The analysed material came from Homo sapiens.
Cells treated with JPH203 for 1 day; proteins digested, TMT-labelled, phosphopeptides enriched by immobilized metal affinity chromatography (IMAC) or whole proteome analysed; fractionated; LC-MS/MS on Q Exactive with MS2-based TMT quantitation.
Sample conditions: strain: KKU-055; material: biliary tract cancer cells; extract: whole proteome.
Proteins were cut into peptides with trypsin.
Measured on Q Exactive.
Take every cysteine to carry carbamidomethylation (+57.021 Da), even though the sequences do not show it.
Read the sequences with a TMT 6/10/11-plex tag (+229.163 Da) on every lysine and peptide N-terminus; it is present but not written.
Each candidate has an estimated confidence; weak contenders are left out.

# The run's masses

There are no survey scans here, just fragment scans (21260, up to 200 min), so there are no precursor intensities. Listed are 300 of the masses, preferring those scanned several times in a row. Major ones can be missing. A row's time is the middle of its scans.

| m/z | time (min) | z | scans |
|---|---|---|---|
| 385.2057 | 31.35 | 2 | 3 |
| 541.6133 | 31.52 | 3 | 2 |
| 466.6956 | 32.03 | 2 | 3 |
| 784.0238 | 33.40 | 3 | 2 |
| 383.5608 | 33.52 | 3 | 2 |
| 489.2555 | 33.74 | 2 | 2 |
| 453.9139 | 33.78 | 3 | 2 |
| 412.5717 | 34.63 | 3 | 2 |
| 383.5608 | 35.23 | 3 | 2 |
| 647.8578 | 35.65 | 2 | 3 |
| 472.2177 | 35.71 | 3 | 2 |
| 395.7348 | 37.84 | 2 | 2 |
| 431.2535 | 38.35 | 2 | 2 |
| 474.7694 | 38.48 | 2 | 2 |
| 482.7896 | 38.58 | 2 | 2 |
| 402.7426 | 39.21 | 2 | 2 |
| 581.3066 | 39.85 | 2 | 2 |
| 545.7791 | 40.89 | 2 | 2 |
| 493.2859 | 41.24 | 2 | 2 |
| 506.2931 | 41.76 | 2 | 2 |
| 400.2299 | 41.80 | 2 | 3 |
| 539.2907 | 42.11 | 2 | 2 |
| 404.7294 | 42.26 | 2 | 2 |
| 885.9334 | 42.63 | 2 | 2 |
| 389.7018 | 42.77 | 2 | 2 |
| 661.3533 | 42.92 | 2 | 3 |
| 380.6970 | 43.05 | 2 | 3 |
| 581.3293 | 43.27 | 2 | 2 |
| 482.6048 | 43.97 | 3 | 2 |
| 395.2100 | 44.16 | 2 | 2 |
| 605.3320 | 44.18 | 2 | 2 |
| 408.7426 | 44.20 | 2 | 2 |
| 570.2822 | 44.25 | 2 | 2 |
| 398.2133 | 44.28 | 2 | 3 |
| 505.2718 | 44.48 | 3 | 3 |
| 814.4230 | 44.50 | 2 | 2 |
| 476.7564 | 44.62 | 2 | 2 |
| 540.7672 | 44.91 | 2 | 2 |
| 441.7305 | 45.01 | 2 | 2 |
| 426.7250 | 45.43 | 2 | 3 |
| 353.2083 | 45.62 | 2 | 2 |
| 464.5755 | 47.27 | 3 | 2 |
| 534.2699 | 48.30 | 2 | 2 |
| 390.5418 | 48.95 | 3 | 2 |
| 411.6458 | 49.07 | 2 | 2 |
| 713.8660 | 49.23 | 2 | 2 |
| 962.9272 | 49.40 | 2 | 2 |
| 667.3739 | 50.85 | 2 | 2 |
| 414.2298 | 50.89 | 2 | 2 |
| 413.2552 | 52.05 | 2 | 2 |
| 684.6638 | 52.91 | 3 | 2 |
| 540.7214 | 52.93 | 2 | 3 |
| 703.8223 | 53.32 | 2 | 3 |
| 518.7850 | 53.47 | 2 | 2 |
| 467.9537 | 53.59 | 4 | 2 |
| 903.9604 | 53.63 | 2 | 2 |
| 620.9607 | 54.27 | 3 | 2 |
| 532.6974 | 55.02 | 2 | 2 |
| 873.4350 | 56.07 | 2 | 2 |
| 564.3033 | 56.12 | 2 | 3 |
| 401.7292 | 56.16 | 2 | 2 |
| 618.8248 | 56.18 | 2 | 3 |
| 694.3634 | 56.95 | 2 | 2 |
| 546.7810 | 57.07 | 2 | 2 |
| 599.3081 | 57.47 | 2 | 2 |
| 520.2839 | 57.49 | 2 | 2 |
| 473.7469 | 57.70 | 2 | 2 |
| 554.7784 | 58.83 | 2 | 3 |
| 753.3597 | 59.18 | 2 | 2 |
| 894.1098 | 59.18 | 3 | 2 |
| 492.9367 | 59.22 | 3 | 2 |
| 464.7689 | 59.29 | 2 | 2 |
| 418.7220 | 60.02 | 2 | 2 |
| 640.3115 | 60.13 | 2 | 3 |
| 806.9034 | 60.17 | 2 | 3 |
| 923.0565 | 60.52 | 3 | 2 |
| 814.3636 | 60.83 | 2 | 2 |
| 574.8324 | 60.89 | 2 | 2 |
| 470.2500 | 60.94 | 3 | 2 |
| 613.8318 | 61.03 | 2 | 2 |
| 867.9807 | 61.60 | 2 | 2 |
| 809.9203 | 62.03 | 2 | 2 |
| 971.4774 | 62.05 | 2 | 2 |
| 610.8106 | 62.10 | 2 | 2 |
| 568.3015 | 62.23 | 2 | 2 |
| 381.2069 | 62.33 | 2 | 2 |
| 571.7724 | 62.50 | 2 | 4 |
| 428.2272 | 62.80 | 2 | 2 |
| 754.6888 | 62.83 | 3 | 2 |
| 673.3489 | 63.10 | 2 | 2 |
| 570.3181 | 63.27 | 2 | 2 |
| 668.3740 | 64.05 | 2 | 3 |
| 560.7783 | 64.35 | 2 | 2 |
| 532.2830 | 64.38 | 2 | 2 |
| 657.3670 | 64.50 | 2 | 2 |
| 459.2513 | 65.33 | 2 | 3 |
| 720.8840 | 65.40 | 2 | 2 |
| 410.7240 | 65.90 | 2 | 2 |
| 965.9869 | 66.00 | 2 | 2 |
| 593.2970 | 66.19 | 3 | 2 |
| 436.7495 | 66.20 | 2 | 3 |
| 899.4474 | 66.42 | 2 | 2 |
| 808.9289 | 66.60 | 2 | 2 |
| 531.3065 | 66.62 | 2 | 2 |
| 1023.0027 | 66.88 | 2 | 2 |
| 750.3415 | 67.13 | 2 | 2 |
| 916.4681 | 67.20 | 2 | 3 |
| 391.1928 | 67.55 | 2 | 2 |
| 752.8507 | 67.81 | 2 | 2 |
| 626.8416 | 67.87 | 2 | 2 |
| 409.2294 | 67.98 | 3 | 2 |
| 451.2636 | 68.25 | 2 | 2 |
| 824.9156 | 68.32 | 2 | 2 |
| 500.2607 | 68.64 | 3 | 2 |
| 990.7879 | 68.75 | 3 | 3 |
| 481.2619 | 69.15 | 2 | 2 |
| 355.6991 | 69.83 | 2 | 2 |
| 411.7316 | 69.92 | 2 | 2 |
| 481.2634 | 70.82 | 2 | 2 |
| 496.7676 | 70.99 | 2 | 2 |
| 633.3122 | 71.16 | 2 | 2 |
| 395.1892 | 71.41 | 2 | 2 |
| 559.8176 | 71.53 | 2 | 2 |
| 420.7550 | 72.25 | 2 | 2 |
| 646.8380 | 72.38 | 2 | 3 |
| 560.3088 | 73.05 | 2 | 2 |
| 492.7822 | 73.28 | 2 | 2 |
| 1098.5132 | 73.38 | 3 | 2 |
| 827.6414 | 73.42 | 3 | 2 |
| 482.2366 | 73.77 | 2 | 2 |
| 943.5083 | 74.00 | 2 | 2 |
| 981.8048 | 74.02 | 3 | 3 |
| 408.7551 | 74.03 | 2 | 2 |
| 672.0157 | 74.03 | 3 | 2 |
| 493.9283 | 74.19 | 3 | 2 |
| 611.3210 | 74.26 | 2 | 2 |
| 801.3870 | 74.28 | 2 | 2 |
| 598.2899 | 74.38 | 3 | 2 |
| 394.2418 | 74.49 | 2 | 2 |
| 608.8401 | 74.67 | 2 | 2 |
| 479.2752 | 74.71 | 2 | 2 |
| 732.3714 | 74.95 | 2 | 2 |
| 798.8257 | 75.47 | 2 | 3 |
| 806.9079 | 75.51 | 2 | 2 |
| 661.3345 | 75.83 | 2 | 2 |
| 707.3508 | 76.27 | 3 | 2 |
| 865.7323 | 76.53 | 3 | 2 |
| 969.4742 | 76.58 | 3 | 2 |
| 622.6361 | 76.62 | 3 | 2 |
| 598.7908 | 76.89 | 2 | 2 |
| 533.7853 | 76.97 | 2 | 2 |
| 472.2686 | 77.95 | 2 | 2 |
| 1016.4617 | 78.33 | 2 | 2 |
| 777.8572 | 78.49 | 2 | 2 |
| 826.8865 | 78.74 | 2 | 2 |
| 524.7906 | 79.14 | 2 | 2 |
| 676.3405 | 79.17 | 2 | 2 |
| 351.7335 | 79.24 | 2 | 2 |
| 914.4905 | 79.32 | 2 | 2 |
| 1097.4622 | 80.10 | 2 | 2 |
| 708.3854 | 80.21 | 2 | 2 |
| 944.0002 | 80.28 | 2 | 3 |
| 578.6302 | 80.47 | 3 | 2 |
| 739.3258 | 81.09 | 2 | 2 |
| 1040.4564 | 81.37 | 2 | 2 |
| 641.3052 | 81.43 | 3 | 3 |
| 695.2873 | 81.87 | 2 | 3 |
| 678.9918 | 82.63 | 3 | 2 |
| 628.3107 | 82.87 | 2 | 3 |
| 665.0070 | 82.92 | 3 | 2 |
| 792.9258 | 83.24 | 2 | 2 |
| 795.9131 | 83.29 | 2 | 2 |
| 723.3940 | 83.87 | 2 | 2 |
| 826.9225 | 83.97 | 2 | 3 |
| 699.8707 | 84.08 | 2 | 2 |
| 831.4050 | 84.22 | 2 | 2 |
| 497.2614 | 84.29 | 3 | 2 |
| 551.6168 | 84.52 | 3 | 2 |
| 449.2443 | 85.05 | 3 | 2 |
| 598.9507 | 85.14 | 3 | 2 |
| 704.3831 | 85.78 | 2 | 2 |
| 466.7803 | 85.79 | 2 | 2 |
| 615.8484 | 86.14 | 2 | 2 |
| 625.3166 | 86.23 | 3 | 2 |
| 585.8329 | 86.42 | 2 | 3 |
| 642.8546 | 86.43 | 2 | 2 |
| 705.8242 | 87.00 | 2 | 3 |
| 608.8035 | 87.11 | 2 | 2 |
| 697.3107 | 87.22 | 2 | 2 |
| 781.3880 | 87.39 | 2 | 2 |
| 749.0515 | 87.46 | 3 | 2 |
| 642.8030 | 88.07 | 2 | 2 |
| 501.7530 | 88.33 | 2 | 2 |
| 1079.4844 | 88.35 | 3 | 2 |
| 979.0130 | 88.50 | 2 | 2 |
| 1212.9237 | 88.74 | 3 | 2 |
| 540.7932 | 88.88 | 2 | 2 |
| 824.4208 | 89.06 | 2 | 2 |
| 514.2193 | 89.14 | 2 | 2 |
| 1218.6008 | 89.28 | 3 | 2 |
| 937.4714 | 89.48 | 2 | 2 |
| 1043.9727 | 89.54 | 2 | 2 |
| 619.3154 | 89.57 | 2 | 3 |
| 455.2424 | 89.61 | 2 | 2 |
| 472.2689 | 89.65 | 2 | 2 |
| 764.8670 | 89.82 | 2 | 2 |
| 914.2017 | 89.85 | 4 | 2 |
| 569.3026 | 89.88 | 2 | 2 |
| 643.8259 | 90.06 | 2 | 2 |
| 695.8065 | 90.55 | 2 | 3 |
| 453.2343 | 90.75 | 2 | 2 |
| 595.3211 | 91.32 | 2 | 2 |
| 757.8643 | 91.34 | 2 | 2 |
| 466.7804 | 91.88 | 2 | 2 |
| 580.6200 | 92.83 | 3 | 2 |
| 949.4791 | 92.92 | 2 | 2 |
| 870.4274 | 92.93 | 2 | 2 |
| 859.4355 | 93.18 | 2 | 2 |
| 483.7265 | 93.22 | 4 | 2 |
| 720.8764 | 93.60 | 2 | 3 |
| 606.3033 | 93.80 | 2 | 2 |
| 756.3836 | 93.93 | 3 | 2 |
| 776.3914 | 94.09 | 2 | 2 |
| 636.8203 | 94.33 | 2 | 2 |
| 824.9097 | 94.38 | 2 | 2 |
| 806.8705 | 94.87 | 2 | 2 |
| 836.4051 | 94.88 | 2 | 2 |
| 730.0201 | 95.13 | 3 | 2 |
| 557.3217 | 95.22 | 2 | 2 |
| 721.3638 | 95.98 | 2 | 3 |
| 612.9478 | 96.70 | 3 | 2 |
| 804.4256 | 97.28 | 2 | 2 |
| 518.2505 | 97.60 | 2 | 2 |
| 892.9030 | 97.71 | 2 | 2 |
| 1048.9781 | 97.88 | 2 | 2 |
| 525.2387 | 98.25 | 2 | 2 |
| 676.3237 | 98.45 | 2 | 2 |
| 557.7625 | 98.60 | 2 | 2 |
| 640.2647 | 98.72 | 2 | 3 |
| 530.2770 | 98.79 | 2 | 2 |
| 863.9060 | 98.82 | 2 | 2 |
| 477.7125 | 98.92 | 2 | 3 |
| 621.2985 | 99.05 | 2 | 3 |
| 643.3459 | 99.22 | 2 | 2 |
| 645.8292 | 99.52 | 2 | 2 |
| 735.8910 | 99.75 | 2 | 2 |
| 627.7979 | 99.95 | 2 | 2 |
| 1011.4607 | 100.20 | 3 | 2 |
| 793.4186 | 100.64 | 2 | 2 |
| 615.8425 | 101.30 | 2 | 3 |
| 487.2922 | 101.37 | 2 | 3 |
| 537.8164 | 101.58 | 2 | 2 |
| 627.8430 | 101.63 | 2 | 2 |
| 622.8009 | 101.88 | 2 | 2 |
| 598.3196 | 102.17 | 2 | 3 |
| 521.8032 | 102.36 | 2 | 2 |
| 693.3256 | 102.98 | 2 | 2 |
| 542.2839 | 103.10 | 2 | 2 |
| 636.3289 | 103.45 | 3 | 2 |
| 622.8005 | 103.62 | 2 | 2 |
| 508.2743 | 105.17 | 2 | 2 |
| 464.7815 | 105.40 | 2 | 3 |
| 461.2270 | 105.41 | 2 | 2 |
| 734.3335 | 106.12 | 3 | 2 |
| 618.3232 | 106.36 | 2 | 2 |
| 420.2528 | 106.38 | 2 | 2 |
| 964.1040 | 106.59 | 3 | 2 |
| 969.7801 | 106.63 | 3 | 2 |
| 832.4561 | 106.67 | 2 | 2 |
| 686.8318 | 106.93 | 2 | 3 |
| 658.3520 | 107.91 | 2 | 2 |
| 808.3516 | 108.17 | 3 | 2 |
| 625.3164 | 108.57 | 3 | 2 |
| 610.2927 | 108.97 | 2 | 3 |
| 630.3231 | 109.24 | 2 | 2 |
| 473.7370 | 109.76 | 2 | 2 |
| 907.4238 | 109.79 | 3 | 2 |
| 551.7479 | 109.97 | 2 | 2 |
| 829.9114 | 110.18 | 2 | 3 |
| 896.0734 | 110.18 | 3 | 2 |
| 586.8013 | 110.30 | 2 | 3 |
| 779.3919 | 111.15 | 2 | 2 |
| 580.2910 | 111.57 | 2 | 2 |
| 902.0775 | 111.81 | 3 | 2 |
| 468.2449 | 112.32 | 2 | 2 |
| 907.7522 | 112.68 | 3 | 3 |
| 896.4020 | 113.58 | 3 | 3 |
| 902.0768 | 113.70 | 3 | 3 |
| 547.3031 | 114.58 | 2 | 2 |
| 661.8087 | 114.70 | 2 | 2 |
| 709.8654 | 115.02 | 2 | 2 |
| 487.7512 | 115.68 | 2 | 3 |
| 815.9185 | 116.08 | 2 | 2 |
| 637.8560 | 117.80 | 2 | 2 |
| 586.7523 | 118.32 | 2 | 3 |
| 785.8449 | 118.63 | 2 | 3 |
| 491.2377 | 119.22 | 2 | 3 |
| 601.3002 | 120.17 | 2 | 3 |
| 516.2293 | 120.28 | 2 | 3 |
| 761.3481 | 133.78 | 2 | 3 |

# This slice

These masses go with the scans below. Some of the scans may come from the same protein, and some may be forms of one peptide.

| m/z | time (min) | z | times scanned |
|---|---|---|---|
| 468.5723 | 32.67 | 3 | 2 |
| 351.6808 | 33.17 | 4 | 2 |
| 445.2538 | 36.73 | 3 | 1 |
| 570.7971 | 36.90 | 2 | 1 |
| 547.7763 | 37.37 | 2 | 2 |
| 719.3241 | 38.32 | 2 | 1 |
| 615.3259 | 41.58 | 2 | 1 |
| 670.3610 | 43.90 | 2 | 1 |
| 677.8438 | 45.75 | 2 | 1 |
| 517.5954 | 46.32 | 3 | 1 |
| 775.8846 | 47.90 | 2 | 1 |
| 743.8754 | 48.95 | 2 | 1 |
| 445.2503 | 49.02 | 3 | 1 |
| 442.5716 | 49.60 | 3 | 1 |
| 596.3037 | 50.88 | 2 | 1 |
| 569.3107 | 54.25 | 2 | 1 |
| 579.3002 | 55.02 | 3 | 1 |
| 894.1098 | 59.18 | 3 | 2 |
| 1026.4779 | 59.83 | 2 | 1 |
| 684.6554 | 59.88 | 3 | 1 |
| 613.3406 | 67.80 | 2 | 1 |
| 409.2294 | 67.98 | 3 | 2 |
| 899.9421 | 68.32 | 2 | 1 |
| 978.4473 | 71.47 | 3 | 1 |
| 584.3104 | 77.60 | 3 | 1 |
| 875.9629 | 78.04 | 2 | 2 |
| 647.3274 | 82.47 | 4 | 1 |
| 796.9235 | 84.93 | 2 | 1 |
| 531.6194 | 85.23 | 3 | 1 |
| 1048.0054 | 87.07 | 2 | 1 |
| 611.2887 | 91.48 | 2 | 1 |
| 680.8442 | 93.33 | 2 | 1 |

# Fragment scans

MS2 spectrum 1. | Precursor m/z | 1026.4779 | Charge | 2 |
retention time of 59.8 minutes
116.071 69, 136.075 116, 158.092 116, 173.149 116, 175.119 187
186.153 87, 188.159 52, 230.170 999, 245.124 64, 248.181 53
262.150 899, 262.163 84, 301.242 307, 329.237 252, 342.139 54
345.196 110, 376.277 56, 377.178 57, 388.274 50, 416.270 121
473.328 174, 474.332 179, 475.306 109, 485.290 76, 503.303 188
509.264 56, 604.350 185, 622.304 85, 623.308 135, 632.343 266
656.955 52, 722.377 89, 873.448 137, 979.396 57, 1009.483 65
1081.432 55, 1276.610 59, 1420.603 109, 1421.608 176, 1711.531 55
Best hit: VSSEPSGVTCGAGGAEDSR (99%)
Source protein: Thioredoxin domain-containing protein 15 (TXNDC15, Q96J42)
Fragment assignments:
mz,ion
158.09,y1-NH3+
175.12,y1+
230.17,cleaved tag
245.12,y2-NH3+
262.15,y2+
301.24,a1+
329.24,b1+
377.18,y3+
388.27,a2+
416.27,b2+
475.31,a3+
485.29,b3-H2O+
503.30,b3+
604.35,a4+
632.34,b4+
873.45,b7+
979.40,y10+
1420.60,y15+
1421.61,y15+ M+1

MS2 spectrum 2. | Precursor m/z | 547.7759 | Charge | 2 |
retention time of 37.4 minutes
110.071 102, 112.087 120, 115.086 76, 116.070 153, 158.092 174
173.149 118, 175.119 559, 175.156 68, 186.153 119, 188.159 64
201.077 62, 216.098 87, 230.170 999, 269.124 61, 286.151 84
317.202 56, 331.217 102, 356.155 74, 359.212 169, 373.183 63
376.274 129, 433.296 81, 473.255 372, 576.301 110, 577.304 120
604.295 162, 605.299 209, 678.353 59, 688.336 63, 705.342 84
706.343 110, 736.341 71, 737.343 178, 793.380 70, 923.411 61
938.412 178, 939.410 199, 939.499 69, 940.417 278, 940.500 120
Best hit: ENMTSQR (99%)
Source protein: Golgi SNAP receptor complex member 1 (GOSR1, O95249)
Fragment assignments:
mz,ion
112.09,R-NH3 immonium
158.09,y1-NH3+
175.12,y1+
230.17,cleaved tag
286.15,y2-NH3+
331.22,a1+
359.21,b1+
373.18,y3-NH3+
473.26,b2+
576.30,a3+
604.30,b3+
705.34,b4+
736.34,y6+

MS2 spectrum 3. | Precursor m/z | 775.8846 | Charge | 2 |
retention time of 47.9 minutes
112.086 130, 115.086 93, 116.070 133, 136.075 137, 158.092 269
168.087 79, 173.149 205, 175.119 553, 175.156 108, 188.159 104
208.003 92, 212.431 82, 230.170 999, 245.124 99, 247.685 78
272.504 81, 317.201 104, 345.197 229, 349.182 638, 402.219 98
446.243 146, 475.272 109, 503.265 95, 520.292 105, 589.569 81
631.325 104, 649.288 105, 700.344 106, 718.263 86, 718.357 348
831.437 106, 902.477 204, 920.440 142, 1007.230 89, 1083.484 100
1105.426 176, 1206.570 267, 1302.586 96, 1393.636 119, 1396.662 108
Best hit: DGTQSLAANDSSR (99%)
Source protein: Protein DOP1B (DOP1B, Q9Y3R5)
Fragment assignments:
mz,ion
112.09,R-NH3 immonium
158.09,y1-NH3+
175.12,y1+
230.17,cleaved tag
245.12,y2-NH3+
317.20,a1+
345.20,b1+
349.18,y3+
402.22,b2+
475.27,a3+
503.27,b3+
631.33,b4+
649.29,y6+
700.34,b5-H2O+
718.36,b5+
831.44,b6+
902.48,b7+
920.44,y9+
1206.57,y12+

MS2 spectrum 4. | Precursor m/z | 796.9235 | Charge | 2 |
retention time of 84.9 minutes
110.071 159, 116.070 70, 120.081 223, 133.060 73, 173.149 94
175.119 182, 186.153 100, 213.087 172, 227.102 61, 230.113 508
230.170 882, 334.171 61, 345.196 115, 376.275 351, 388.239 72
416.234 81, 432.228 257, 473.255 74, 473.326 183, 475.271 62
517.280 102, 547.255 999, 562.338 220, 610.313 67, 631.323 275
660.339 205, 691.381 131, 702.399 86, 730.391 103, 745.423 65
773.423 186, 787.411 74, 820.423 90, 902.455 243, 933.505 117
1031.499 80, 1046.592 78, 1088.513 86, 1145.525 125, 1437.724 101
Best hit: SDDILEEGEK (99%)
Source protein: tRNA (guanine(27)-N(2))-dimethyltransferase (TRMT1L, Q7Z2T5)
Fragment assignments:
mz,ion
230.17,cleaved tag
376.28,y1+
432.23,b2+
547.26,b3+
562.34,y3+
660.34,b4+
691.38,y4+
745.42,a5+
773.42,b5+
820.42,y5+
933.51,y6+
1031.50,b7+
1046.59,y7+

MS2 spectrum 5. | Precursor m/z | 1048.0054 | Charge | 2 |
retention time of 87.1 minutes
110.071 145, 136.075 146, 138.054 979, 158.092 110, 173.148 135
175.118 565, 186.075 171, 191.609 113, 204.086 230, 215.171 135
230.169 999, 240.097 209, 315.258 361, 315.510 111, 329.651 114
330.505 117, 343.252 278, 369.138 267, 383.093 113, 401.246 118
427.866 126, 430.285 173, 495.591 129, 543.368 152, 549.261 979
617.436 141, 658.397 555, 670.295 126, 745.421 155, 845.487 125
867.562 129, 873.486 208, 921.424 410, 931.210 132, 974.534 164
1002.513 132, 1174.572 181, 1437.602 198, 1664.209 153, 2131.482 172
Best hit: LSLDSQEGDSGLDSGTER (99%)
Source protein: Rho guanine nucleotide exchange factor 11 (ARHGEF11, O15085)
Fragment assignments:
mz,ion
158.09,y1-NH3+
175.12,y1+
230.17,cleaved tag
315.26,a1+
343.25,b1+
430.29,b2+
543.37,b3+
549.26,y5+
658.40,b4+
745.42,b5+
845.49,a6+
873.49,b6+
921.42,y9+
1174.57,b9+
1437.60,y14+

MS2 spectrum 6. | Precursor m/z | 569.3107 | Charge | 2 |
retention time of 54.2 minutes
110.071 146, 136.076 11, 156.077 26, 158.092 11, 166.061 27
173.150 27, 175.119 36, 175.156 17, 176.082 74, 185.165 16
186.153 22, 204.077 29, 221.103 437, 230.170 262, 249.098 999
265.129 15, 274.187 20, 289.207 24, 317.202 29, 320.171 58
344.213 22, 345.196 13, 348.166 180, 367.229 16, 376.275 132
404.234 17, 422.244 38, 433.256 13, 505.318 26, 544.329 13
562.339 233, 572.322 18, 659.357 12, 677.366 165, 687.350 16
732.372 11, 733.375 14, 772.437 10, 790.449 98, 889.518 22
Best hit: SSGDEGK (75%)
Source protein: Neuron navigator 3 (NAV3, Q8IVL0), if the peptide is right
Fragment assignments:
mz,ion
230.17,cleaved tag
289.21,a1+
317.20,b1+
376.28,y1+
404.23,b2+
433.26,a3+
544.33,y3-H2O+
562.34,y3+
659.36,y4-H2O+
677.37,y4+

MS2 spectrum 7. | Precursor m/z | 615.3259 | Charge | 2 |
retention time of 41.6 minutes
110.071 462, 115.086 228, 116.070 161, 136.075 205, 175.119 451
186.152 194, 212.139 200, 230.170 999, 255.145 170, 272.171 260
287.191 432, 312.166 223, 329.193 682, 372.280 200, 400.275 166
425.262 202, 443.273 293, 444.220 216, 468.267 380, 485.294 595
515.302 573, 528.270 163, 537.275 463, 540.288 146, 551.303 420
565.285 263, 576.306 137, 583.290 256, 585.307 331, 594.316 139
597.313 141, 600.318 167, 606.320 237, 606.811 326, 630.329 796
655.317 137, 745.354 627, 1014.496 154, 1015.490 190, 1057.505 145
Best hit: GLDDDRGPR (99%)
Source protein: Eukaryotic translation initiation factor 3 subunit A (EIF3A, Q14152)
Fragment assignments:
mz,ion
175.12,y1+
230.17,cleaved tag
255.15,y2-NH3+
272.17,y2+
287.19,b1+
312.17,y3-NH3+
329.19,y3+
372.28,a2+
400.28,b2+
468.27,y4-NH3+
485.29,y4+
515.30,b3+
528.27,b8++
583.29,y5-NH3+
600.32,y5+
606.32,prec-H2O++
606.81,prec-NH3++
630.33,b4+
745.35,b5+

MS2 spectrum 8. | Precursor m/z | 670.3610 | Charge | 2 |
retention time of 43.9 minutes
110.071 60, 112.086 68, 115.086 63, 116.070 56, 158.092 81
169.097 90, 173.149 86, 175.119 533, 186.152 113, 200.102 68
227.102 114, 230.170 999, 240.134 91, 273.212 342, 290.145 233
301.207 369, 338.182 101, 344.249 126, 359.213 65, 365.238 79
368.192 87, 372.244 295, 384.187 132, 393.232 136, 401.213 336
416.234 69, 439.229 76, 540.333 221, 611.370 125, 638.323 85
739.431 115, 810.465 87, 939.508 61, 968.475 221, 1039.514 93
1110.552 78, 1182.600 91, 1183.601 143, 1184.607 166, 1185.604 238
Best hit: AAPAAQAEPER (99%)
Source protein: Neuralized-like protein 4 (NEURL4, Q96JN8)
Fragment assignments:
mz,ion
112.09,R-NH3 immonium
158.09,y1-NH3+
169.10,int. AP
175.12,y1+
200.10,int. AQ
227.10,int. EP
230.17,cleaved tag
240.13,int. APA
273.21,a1+
301.21,b1+
344.25,a2+
368.19,int. PAAQ
372.24,b2+
384.19,y3-NH3+
401.21,y3+
439.23,int. PAAQA
540.33,b4+
611.37,b5+
739.43,b6+
810.47,b7+
939.51,b8+
968.48,y9+
1039.51,y10+

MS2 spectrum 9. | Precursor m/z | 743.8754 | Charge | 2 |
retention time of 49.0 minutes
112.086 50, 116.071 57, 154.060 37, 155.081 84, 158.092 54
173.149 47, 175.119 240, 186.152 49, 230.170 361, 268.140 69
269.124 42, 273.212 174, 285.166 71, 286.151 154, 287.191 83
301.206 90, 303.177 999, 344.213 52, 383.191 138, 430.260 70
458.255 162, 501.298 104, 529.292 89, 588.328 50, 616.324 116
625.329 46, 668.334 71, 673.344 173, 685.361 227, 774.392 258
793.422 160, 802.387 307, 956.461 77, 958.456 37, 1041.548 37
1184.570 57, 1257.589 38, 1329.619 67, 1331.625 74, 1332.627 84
Best hit: GGNASGEPGLDQR (99%)
Source protein: Lysine-specific demethylase 3B (KDM3B, Q7LBC6)
Fragment assignments:
mz,ion
112.09,R-NH3 immonium
155.08,int. PG
158.09,y1-NH3+
175.12,y1+
230.17,cleaved tag
285.17,y2-H2O+
286.15,y2-NH3+
287.19,b1+
303.18,y2+
344.21,b2+
383.19,int. PGLD
430.26,a3+
458.26,b3+
501.30,a4+
529.29,b4+
588.33,a5+
616.32,b5+
668.33,y6-NH3+
673.34,b6+
685.36,y6+
774.39,a7+
802.39,b7+
956.46,b9+
958.46,y9+
1184.57,b11+

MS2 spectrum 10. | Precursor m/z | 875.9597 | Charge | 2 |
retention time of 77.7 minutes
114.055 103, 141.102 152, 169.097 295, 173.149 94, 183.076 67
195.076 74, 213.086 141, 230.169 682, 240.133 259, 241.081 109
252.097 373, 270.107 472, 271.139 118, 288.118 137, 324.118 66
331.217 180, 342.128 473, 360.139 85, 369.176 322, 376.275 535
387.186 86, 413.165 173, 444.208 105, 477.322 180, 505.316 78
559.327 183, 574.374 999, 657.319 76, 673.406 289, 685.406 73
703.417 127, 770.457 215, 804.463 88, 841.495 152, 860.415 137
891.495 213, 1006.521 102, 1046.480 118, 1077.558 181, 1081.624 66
Best hit: TIDEGDADEVTK (99%)
Source protein: Lysine-specific demethylase 3B (KDM3B, Q7LBC6)
Fragment assignments:
mz,ion
230.17,cleaved tag
331.22,b1+
376.28,y1+
477.32,y2+
559.33,b3+
860.42,b6+
891.50,y6+
1006.52,y7+
1046.48,b8+

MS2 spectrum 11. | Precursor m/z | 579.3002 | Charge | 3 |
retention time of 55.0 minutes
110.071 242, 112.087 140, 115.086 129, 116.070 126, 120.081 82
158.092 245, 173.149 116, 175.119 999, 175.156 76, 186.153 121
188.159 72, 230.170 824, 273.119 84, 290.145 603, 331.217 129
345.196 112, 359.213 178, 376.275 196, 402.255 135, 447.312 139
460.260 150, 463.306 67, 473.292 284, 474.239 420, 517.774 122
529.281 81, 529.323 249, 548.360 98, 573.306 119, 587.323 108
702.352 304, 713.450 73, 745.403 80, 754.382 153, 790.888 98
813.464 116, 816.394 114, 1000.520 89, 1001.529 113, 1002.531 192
Best hit: EDLDNASKDDR (99%)
Source protein: Tensin-3 (TNS3, Q68CZ2)
Fragment assignments:
mz,ion
112.09,R-NH3 immonium
158.09,y1-NH3+
175.12,y1+
230.17,cleaved tag
273.12,y2-NH3+
290.15,y2+
331.22,a1+
359.21,b1+
473.29,int. KD
474.24,b2+
517.77,y7++
587.32,b3+
702.35,b4+
745.40,y4-NH3+
816.39,b5+

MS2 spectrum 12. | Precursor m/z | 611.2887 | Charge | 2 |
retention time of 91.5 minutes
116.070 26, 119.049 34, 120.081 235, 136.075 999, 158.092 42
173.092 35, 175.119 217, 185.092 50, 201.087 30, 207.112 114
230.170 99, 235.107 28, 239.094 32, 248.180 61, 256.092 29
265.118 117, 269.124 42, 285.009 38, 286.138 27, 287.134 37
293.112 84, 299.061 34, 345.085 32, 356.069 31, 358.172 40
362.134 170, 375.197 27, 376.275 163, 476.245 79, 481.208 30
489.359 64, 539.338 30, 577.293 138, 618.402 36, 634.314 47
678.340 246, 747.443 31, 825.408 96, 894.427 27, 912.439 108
Best hit: S[+79.9663]FTTTAER (99%)
Source protein: Actin, cytoplasmic 1 (ACTB, P60709) (or a close relative)
Fragment assignments:
mz,ion
120.08,F immonium
158.09,y1-NH3+
175.12,y1+
230.17,cleaved tag
287.13,y2-NH3+
358.17,y3-NH3+
375.20,y3+
476.25,y4+
577.29,y5+
678.34,y6+
825.41,y7+

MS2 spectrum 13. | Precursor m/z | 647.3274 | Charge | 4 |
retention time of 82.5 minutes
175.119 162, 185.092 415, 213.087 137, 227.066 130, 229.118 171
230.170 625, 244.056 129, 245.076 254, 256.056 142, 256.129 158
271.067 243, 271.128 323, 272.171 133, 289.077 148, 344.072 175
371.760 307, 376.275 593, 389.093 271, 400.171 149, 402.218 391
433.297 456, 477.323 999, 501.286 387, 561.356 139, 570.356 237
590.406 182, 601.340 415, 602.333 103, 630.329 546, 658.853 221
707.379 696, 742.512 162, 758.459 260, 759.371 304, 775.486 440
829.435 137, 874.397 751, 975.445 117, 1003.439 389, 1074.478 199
Best hit: GDVEEDEAVPDSEQDIKPR (99%)
Source protein: Transportin-2 (TNPO2, O14787)
Fragment assignments:
mz,ion
175.12,y1+
185.09,int. PD-CO
213.09,int. PD
227.07,int. ED-H2O
229.12,int. VE
230.17,cleaved tag
245.08,int. ED
272.17,y2+
371.76,y4++
402.22,b2+
501.29,b3+
601.34,y8++
602.33,a4+
630.33,b4+
658.85,y9++
707.38,y10++
742.51,y4+
759.37,b5+
874.40,b6+
975.45,a7+
1003.44,b7+
1074.48,b8+

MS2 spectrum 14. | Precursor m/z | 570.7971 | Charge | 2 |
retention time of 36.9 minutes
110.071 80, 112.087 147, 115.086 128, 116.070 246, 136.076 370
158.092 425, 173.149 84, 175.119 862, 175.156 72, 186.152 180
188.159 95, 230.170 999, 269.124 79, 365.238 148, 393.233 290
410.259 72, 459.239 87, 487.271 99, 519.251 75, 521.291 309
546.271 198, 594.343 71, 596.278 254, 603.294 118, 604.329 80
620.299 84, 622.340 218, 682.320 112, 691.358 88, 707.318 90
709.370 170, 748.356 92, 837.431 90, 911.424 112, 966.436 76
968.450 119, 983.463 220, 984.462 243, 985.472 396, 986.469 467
Best hit: YQTSQER (99%)
Source protein: Ubiquitin carboxyl-terminal hydrolase 32 (USP32, Q8NFA0) (or a close relative)
Fragment assignments:
mz,ion
112.09,R-NH3 immonium
136.08,Y immonium
158.09,y1-NH3+
175.12,y1+
230.17,cleaved tag
365.24,a1+
393.23,b1+
519.25,y4+
521.29,b2+
594.34,a3+
604.33,b3-H2O+
620.30,y5+
622.34,b3+
691.36,b4-H2O+
709.37,b4+
748.36,y6+
837.43,b5+

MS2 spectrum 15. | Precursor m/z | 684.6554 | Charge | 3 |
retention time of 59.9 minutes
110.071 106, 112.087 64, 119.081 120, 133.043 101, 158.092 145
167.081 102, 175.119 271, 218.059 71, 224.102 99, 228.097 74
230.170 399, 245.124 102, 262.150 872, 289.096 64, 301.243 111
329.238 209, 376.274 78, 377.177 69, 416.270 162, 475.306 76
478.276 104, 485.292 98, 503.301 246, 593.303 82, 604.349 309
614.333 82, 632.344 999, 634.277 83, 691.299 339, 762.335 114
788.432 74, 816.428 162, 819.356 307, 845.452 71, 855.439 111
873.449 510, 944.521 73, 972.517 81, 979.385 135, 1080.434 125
Same neutral mass as scan 1, at another charge and at about the same time. Recurring here: scan 1's b2+, b3+, b4+, b7+, y1+, y2+, y3+ and y10+.
Best hit: VSSEPSGVTCGAGGAEDSR (99%)
Source protein: Thioredoxin domain-containing protein 15 (TXNDC15, Q96J42)
Fragment assignments:
mz,ion
112.09,R-NH3 immonium
133.04,C(cam) immonium
158.09,y1-NH3+
175.12,y1+
218.06,int. CG
230.17,cleaved tag
245.12,y2-NH3+
262.15,y2+
289.10,int. CGA
301.24,a1+
329.24,b1+
377.18,y3+
416.27,b2+
475.31,a3+
485.29,b3-H2O+
503.30,b3+
604.35,a4+
614.33,b4-H2O+
632.34,b4+
634.28,y6+
691.30,y7+
762.34,y8+
788.43,a6+
816.43,b6+
819.36,y9+
845.45,a7+
855.44,b7-H2O+
873.45,b7+
944.52,a8+
972.52,b8+
979.39,y10+
1080.43,y11+

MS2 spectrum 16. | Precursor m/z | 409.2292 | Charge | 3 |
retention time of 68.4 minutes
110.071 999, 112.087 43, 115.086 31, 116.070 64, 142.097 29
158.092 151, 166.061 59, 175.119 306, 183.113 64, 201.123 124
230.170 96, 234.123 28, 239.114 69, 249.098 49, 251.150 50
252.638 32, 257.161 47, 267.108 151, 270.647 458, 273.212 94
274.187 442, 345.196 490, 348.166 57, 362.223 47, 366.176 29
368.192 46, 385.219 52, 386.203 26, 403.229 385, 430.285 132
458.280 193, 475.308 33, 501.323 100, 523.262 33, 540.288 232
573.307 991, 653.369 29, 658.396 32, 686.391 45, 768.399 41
Best hit: DIDIHEVR (99%)
Source protein: Heterogeneous nuclear ribonucleoprotein U (HNRNPU, Q00839)
Fragment assignments:
mz,ion
110.07,H immonium
112.09,R-NH3 immonium
158.09,y1-NH3+
175.12,y1+
230.17,cleaved tag
239.11,int. HE-CO
249.10,int. HE-H2O
251.15,int. IH
257.16,y2-NH3+
267.11,int. HE
270.65,y4++
274.19,y2+
345.20,b1+
366.18,int. DIH
385.22,y3-H2O+
386.20,y3-NH3+
403.23,y3+
430.29,a2+
458.28,b2+
523.26,y4-NH3+
540.29,y4+
573.31,b3+
653.37,y5+
658.40,a4+
686.39,b4+
768.40,y6+

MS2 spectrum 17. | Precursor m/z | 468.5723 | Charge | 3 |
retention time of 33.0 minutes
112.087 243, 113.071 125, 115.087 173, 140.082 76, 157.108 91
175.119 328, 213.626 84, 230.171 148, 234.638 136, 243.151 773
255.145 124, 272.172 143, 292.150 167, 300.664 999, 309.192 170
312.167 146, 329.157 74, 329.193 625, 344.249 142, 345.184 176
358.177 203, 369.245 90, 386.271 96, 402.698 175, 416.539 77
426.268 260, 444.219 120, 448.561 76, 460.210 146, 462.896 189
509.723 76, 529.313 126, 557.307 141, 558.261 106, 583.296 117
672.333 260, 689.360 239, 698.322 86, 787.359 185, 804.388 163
Best hit: RGMDDDRGPR (99%)
Source protein: Eukaryotic translation initiation factor 3 subunit A (EIF3A, Q14152)
Fragment assignments:
mz,ion
112.09,R-NH3 immonium
157.11,y1-H2O+
175.12,y1+
230.17,cleaved tag
234.64,y4-NH3++
243.15,y4++
255.15,y2-NH3+
272.17,y2+
292.15,y5-NH3++
300.66,y5++
312.17,y3-NH3+
329.16,int. DRG
329.19,y3+
345.18,b4++
358.18,y6++
386.27,b1+
402.70,b5++
426.27,b2-NH3+
460.21,b6++
462.90,prec-NH3+++
509.72,y9++
557.31,b3-NH3+
558.26,b8-NH3++
583.30,y5-NH3+
672.33,b4-NH3+
689.36,b4+
698.32,y6-NH3+
787.36,b5-NH3+
804.39,b5+

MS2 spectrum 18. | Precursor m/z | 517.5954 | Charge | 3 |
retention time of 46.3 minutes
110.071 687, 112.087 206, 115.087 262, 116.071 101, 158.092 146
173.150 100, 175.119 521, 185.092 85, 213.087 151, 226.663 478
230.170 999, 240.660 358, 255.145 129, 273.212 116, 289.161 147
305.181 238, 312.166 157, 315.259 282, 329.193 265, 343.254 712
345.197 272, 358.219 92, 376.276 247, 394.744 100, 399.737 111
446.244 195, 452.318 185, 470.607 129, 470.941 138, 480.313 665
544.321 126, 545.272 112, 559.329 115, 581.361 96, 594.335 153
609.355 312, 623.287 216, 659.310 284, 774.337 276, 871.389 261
Best hit: LHEAPDNSEGPR (99%)
Source protein: Microtubule cross-linking factor 2 (MTCL2, O94964)
Fragment assignments:
mz,ion
110.07,H immonium
112.09,R-NH3 immonium
158.09,y1-NH3+
175.12,y1+
185.09,int. PD-CO
213.09,int. PD
230.17,cleaved tag
240.66,b2++
255.15,y2-NH3+
305.18,b3++
312.17,y3-NH3+
315.26,a1+
329.19,y3+
343.25,b1+
452.32,a2+
480.31,b2+
545.27,y5+
581.36,a3+
609.36,b3+
659.31,y6+
774.34,y7+
871.39,y8+

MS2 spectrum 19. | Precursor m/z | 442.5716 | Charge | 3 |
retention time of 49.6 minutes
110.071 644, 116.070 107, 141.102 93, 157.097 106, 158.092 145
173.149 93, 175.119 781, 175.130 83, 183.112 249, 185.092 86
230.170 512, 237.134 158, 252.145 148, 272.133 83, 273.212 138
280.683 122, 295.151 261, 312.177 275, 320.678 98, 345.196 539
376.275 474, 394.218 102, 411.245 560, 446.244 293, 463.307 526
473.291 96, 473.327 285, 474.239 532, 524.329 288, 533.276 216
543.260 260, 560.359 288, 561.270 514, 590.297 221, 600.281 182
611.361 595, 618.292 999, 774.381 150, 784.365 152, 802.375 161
Best hit: DESGPSIVHR (99%)
Source protein: Actin, cytoplasmic 1 (ACTB, P60709) (or a close relative)
Fragment assignments:
mz,ion
110.07,H immonium
157.10,int. PS-CO
158.09,y1-NH3+
175.12,y1+
185.09,int. PS
230.17,cleaved tag
237.13,int. VH
295.15,y2-NH3+
312.18,y2+
345.20,b1+
394.22,y3-NH3+
411.25,y3+
446.24,a2+
474.24,b2+
524.33,y4+
533.28,a3+
543.26,b3-H2O+
561.27,b3+
590.30,a4+
600.28,b4-H2O+
611.36,y5+
618.29,b4+
774.38,a6+
784.37,b6-H2O+
802.38,b6+

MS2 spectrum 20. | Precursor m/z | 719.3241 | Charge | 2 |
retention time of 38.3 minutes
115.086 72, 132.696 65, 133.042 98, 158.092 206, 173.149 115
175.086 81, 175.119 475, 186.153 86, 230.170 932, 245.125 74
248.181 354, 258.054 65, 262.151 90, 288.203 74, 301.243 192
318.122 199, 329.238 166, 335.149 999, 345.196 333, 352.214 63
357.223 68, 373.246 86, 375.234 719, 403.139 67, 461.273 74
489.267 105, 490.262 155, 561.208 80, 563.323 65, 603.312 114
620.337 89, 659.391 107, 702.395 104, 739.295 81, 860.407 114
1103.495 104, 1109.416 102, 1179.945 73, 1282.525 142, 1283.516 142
Best hit: VCNQEQDCR (99%)
Source protein: Very low-density lipoprotein receptor (VLDLR, P98155)
Fragment assignments:
mz,ion
133.04,C(cam) immonium
158.09,y1-NH3+
175.12,y1+
230.17,cleaved tag
301.24,a1+
318.12,y2-NH3+
329.24,b1+
335.15,y2+
403.14,int. CNQ
461.27,a2+
489.27,b2+
561.21,y4-NH3+
603.31,b3+
860.41,b5+
1103.50,b7+
1109.42,y8+

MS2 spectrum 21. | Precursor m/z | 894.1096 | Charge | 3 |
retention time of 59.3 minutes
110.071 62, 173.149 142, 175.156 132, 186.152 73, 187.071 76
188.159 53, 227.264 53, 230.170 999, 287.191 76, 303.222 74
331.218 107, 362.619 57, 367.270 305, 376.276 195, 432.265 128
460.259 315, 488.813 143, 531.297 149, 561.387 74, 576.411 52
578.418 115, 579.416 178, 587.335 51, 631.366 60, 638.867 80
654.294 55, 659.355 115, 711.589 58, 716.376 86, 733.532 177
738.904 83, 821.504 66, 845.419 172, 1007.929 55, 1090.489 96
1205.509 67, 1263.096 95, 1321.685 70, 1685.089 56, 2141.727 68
Best hit: TEAQGEEDDAEGQDQDKK (99%)
Source protein: Isoform 2 of AP-3 complex subunit delta-1 (AP3D1, O14617-2) (or a close relative)
Fragment assignments:
mz,ion
187.07,int. GE
230.17,cleaved tag
303.22,a1+
331.22,b1+
367.27,y2++
376.28,y1+
432.27,a2+
460.26,b2+
488.81,y4++
531.30,b3+
638.87,y7++
659.36,b4+
716.38,b5+
733.53,y2+
738.90,y9++
845.42,b6+

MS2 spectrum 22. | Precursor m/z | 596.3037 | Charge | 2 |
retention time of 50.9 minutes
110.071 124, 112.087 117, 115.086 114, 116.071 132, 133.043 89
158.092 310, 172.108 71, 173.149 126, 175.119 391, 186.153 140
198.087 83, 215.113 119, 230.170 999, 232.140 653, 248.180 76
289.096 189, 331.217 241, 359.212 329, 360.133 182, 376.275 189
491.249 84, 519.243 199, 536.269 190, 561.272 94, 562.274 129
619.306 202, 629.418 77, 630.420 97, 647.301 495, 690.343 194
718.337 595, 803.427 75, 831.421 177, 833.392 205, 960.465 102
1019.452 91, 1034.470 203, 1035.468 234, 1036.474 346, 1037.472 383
Best hit: ECQALEGR (99%)
Source protein: NF-kappa-B essential modulator (IKBKG, Q9Y6K9)
Fragment assignments:
mz,ion
112.09,R-NH3 immonium
133.04,C(cam) immonium
158.09,y1-NH3+
175.12,y1+
215.11,y2-NH3+
230.17,cleaved tag
232.14,y2+
289.10,int. CQ
331.22,a1+
359.21,b1+
360.13,int. CQA
491.25,a2+
519.24,b2+
619.31,a3+
647.30,b3+
690.34,a4+
718.34,b4+
803.43,a5+
831.42,b5+
833.39,y7+
960.47,b6+

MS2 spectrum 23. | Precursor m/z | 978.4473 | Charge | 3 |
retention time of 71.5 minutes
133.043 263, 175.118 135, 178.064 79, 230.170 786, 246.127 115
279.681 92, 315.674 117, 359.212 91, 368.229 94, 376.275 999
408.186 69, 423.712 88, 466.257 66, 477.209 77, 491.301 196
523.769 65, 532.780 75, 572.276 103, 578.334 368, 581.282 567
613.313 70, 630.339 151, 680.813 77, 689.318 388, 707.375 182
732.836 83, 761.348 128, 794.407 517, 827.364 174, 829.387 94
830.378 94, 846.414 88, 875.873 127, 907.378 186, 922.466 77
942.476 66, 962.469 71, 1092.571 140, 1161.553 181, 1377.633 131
Best hit: ERDSELSDTDSGCCLGQSESDK (99%)
Source protein: E3 ubiquitin-protein ligase UHRF1 (UHRF1, Q96T88)
Fragment assignments:
mz,ion
133.04,C(cam) immonium
230.17,cleaved tag
315.67,b3++
359.21,b1+
376.28,y1+
423.71,b5++
491.30,y2+
523.77,b7++
572.28,b8-H2O++
578.33,y3+
581.28,b8++
613.31,b3-NH3+
630.34,b3+
689.32,b10++
707.38,y4+
732.84,b11++
761.35,b12++
794.41,y5+
829.39,b5-NH3+
846.41,b5+
922.47,y6+
942.48,b6-NH3+
962.47,y7-NH3+
1092.57,y8+
1161.55,b8+
1377.63,b10+

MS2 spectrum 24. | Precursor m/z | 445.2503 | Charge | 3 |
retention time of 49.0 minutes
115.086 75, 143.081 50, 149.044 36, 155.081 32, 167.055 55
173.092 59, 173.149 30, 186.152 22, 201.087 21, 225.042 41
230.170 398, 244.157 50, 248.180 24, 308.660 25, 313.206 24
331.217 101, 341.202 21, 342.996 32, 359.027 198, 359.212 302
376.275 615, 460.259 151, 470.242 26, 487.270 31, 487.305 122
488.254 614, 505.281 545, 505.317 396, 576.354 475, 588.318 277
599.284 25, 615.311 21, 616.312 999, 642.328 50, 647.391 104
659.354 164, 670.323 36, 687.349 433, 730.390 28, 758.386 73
Best hit: EEQAAAEK (99%)
Source protein: Small ribosomal subunit protein uS2B (RPSA2, A0A8I5KQE6) (or a close relative)
Fragment assignments:
mz,ion
115.09,int. AA-CO
143.08,int. AA
173.09,int. AE-CO
201.09,int. AE
230.17,cleaved tag
244.16,y2-H2O++
331.22,a1+
359.21,b1+
376.28,y1+
460.26,a2+
470.24,b2-H2O+
487.31,y2-H2O+
488.25,b2+
505.32,y2+
576.35,y3+
588.32,a3+
599.28,b3-NH3+
616.31,b3+
647.39,y4+
659.35,a4+
670.32,b4-NH3+
687.35,b4+
730.39,a5+
758.39,b5+

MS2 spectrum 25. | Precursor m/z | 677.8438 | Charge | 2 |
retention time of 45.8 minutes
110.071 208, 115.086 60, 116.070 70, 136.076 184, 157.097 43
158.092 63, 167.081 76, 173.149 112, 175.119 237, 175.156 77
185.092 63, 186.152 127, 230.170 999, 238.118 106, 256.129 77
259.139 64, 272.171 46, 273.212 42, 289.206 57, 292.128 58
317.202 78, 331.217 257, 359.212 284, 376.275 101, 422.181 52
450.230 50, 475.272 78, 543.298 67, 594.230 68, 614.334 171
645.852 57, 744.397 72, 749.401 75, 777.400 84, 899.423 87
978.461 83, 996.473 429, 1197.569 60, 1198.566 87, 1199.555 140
Best hit: EPSAYQSSTR (99%)
Source protein: Cyclin-dependent kinase 12 (CDK12, Q9NYV4)
Fragment assignments:
mz,ion
136.08,Y immonium
158.09,y1-NH3+
175.12,y1+
230.17,cleaved tag
238.12,int. PSA-H2O
256.13,int. PSA
259.14,y2-NH3+
331.22,a1+
359.21,b1+
450.23,y4+
543.30,b3+
614.33,b4+
749.40,a5+
777.40,b5+
899.42,y8+
978.46,y9-H2O+
996.47,y9+

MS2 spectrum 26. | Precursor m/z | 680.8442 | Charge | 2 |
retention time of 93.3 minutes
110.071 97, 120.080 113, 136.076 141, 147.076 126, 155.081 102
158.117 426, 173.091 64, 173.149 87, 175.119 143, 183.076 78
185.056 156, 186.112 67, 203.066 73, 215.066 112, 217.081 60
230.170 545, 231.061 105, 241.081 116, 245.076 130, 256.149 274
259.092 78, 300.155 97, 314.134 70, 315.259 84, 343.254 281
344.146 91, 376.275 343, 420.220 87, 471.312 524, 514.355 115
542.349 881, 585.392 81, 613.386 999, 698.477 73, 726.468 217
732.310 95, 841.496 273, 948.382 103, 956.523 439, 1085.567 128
Best hit: LQAALDDEEAG (99%)
Source protein: Heterogeneous nuclear ribonucleoprotein U (HNRNPU, Q00839)
Fragment assignments:
mz,ion
147.08,y2+
203.07,int. DD-CO
217.08,int. DE-CO
230.17,cleaved tag
231.06,int. DD
241.08,int. EE-H2O
245.08,int. DE
259.09,int. EE
300.16,int. ALD
315.26,a1+
343.25,b1+
344.15,int. LDD
471.31,b2+
514.36,a3+
542.35,b3+
585.39,a4+
613.39,b4+
698.48,a5+
726.47,b5+
841.50,b6+
956.52,b7+
1085.57,b8+

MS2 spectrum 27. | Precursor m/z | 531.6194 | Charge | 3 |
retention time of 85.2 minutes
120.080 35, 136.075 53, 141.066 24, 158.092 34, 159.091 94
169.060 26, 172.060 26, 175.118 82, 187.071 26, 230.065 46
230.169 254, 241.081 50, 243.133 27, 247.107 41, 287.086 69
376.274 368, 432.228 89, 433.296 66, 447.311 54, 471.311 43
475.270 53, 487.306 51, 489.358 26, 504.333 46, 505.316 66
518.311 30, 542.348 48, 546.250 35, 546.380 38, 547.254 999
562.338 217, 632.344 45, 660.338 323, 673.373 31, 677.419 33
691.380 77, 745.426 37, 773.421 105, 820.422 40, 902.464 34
Same neutral mass as scan 4, in a different charge state and at about the same time. Recurring here: that scan's b2+, b3+, b4+, b5+, y1+, y3+, y4+ and y5+.
Best hit: SDDILEEGEK (99%)
Source protein: tRNA (guanine(27)-N(2))-dimethyltransferase (TRMT1L, Q7Z2T5)
Fragment assignments:
mz,ion
169.06,int. EG-H2O
187.07,int. EG
230.17,cleaved tag
243.13,int. LE
376.27,y1+
432.23,b2+
487.31,y2-H2O+
505.32,y2+
547.25,b3+
562.34,y3+
632.34,a4+
660.34,b4+
673.37,y4-H2O+
691.38,y4+
745.43,a5+
773.42,b5+
820.42,y5+
902.46,b6+

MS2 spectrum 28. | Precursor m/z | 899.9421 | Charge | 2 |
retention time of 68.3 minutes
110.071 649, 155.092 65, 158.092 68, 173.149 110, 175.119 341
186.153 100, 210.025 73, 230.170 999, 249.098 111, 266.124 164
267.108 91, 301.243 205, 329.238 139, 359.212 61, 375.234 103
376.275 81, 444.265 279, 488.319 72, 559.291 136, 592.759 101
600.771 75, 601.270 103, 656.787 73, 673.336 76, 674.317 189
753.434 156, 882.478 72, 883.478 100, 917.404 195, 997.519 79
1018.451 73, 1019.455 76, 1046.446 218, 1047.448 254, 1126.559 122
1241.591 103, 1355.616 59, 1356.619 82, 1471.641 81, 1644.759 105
Best hit: VDNDEN[+0.9840]EHQLSLR (95%)
Source protein: Nucleophosmin (NPM1, P06748)
Fragment assignments:
mz,ion
110.07,H immonium
158.09,y1-NH3+
175.12,y1+
230.17,cleaved tag
249.10,int. EH-H2O
266.12,int. HQ
267.11,int. EH
301.24,a1+
329.24,b1+
375.23,y3+
444.27,b2+
488.32,y4+
673.34,b4+
753.43,y6+
882.48,y7+
917.40,b6+
1018.45,a7+
1019.46,a7+ M+1
1046.45,b7+
1047.45,b7+ M+1
1355.62,y11+
1356.62,y11+ M+1

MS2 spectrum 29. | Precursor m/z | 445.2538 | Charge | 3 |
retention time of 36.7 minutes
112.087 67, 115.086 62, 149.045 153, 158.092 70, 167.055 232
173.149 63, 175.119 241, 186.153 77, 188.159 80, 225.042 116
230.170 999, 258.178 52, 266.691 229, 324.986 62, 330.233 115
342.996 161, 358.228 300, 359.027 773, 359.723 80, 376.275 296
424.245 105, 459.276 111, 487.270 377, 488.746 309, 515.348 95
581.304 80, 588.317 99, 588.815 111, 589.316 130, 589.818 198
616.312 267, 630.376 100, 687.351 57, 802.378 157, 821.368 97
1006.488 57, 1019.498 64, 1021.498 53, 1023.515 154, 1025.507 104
Best hit: QEEADRK (99%)
Source protein: Caldesmon (CALD1, Q05682)
Fragment assignments:
mz,ion
112.09,R-NH3 immonium
230.17,cleaved tag
258.18,y2-NH3++
266.69,y2++
330.23,a1+
358.23,b1+
359.72,y4++
376.28,y1+
424.25,y5++
459.28,a2+
487.27,b2+
515.35,y2-NH3+
588.32,a3+
616.31,b3+
630.38,y3-NH3+
687.35,b4+
802.38,b5+

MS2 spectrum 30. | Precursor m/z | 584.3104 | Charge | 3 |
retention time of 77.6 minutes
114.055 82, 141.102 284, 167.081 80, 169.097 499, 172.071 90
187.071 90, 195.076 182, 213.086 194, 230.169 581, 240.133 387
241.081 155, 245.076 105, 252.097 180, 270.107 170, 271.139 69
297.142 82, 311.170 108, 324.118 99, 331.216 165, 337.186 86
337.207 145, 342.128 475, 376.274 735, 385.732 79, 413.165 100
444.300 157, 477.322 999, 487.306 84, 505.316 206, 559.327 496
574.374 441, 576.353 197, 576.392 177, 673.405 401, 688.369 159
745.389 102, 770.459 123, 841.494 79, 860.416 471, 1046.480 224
Same neutral mass as scan 10, at another charge and at about the same time. The peaks in common include that scan's b1+, b3+, b6+, b8+, y1+ and y2+.
Best hit: TIDEGDADEVTK (99%)
Source protein: Lysine-specific demethylase 3B (KDM3B, Q7LBC6)
Fragment assignments:
mz,ion
230.17,cleaved tag
331.22,b1+
376.27,y1+
444.30,b2+
477.32,y2+
559.33,b3+
576.39,y3+
688.37,b4+
745.39,b5+
860.42,b6+
1046.48,b8+

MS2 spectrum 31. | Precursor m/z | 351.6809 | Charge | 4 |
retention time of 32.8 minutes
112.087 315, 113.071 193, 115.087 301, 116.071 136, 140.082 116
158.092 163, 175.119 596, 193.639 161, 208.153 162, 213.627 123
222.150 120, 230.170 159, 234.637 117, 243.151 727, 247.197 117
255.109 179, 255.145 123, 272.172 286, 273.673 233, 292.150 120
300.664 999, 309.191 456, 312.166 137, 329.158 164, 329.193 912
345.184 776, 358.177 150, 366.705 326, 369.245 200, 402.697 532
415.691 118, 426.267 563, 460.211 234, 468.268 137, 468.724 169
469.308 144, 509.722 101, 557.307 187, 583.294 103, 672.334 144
Same neutral mass as scan 17, at another charge and at about the same time. The peaks in common include that scan's b6++, y1+, y2+, y3+, y4++, y5++, y6++ and y9++.
Best hit: RGMDDDRGPR (99%)
Source protein: Eukaryotic translation initiation factor 3 subunit A (EIF3A, Q14152)
Fragment assignments:
mz,ion
112.09,R-NH3 immonium
158.09,y1-NH3+
175.12,y1+
193.64,b1++
222.15,b2++
230.17,cleaved tag
234.64,y4-NH3++
243.15,y4++
255.15,y2-NH3+
272.17,y2+
292.15,y5-NH3++
300.66,y5++
312.17,y3-NH3+
329.16,int. DRG
329.19,y3+
345.18,b4++
358.18,y6++
402.70,b5++
415.69,y7++
426.27,b2-NH3+
460.21,b6++
468.27,y4-NH3+
509.72,y9++
557.31,b3-NH3+
583.29,y5-NH3+
672.33,b4-NH3+

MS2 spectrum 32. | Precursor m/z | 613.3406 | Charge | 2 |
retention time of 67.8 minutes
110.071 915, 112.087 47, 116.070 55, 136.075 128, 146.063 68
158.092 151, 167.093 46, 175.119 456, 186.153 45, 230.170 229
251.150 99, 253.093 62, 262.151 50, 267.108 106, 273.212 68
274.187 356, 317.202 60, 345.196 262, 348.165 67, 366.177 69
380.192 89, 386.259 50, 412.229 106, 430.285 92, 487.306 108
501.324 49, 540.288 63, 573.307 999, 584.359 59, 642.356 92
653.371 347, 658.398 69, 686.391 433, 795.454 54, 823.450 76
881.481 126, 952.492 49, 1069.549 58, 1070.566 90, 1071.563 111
Same neutral mass as scan 16, in a different charge state. The peaks in common include scan 16's b1+, b3+, b4+, y1+, y2+, y4+ and y5+.
Best hit: DIDIHEVR (99%)
Source protein: Heterogeneous nuclear ribonucleoprotein U (HNRNPU, Q00839)
Fragment assignments:
mz,ion
110.07,H immonium
112.09,R-NH3 immonium
158.09,y1-NH3+
175.12,y1+
230.17,cleaved tag
251.15,int. IH
267.11,int. HE
274.19,y2+
317.20,a1+
345.20,b1+
366.18,int. DIH
380.19,int. IHE
412.23,b5++
430.29,a2+
540.29,y4+
573.31,b3+
653.37,y5+
658.40,a4+
686.39,b4+
795.45,a5+
823.45,b5+
881.48,y7+
952.49,b6+

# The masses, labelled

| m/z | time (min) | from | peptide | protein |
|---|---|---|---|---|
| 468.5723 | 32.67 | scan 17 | RGMDDDRGPR | EIF3A |
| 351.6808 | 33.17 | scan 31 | RGMDDDRGPR | EIF3A |
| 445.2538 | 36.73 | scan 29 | QEEADRK | CALD1 |
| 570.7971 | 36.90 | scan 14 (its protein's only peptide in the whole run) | YQTSQER | USP32 (or a close relative) (rests on one peptide) |
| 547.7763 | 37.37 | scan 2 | ENMTSQR | GOSR1 |
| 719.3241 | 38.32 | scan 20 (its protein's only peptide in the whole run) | VCNQEQDCR | VLDLR (rests on one peptide) |
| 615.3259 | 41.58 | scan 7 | GLDDDRGPR | EIF3A |
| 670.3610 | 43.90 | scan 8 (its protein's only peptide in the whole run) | AAPAAQAEPER | NEURL4 (rests on one peptide) |
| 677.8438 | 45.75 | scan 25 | EPSAYQSSTR | CDK12 |
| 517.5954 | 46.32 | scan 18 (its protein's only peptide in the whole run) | LHEAPDNSEGPR | MTCL2 (rests on one peptide) |
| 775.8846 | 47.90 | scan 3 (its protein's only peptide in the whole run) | DGTQSLAANDSSR | DOP1B (rests on one peptide) |
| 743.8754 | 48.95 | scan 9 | GGNASGEPGLDQR | KDM3B |
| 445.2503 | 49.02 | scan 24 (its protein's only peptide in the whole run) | EEQAAAEK | RPSA2 (or a close relative) (rests on one peptide) |
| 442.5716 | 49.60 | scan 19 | DESGPSIVHR | ACTB (or a close relative) |
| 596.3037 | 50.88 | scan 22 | ECQALEGR | IKBKG |
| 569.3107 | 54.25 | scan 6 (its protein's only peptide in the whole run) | SSGDEGK (uncertain) | NAV3, if the peptide is right (rests on one peptide) |
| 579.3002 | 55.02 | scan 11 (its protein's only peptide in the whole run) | EDLDNASKDDR | TNS3 (rests on one peptide) |
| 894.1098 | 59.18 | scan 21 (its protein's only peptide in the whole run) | TEAQGEEDDAEGQDQDKK | AP3D1 (or a close relative) (rests on one peptide) |
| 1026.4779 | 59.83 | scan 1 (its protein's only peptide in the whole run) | VSSEPSGVTCGAGGAEDSR | TXNDC15 (rests on one peptide) |
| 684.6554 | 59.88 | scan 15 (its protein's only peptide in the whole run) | VSSEPSGVTCGAGGAEDSR | TXNDC15 (rests on one peptide) |
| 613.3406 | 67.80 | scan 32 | DIDIHEVR | HNRNPU |
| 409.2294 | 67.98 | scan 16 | DIDIHEVR | HNRNPU |
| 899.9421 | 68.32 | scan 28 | VDNDEN[+0.9840]EHQLSLR | NPM1 |
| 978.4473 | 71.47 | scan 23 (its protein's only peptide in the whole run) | ERDSELSDTDSGCCLGQSESDK | UHRF1 (rests on one peptide) |
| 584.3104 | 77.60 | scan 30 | TIDEGDADEVTK | KDM3B |
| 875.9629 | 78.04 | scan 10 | TIDEGDADEVTK | KDM3B |
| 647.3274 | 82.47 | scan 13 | GDVEEDEAVPDSEQDIKPR | TNPO2 |
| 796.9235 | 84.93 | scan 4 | SDDILEEGEK | TRMT1L |
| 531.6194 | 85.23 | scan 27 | SDDILEEGEK | TRMT1L |
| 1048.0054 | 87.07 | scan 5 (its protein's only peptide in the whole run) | LSLDSQEGDSGLDSGTER | ARHGEF11 (rests on one peptide) |
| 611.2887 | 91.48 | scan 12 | S[+79.9663]FTTTAER | ACTB (or a close relative) |
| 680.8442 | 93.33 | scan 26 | LQAALDDEEAG | HNRNPU |

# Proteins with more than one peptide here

- Scans 7, 17 and 31: 2 peptides of Eukaryotic translation initiation factor 3 subunit A (EIF3A, Q14152). These scans cover residues 960-969 and 1072-1080 of its 1382 residues.
- Scans 9, 10 and 30: 2 peptides of Lysine-specific demethylase 3B (KDM3B, Q7LBC6). These scans cover residues 326-338 and 1589-1600 of its 1761 residues.
- Scans 12 and 19: 2 peptides of Actin, cytoplasmic 1 (ACTB, P60709). These scans cover residues 199-206 and 363-372 of its 375 residues. Each could also come from a close relative.
- Scans 16, 26 and 32: 2 peptides of Heterogeneous nuclear ribonucleoprotein U (HNRNPU, Q00839). These scans cover residues 38-48 and 353-360 of its 825 residues.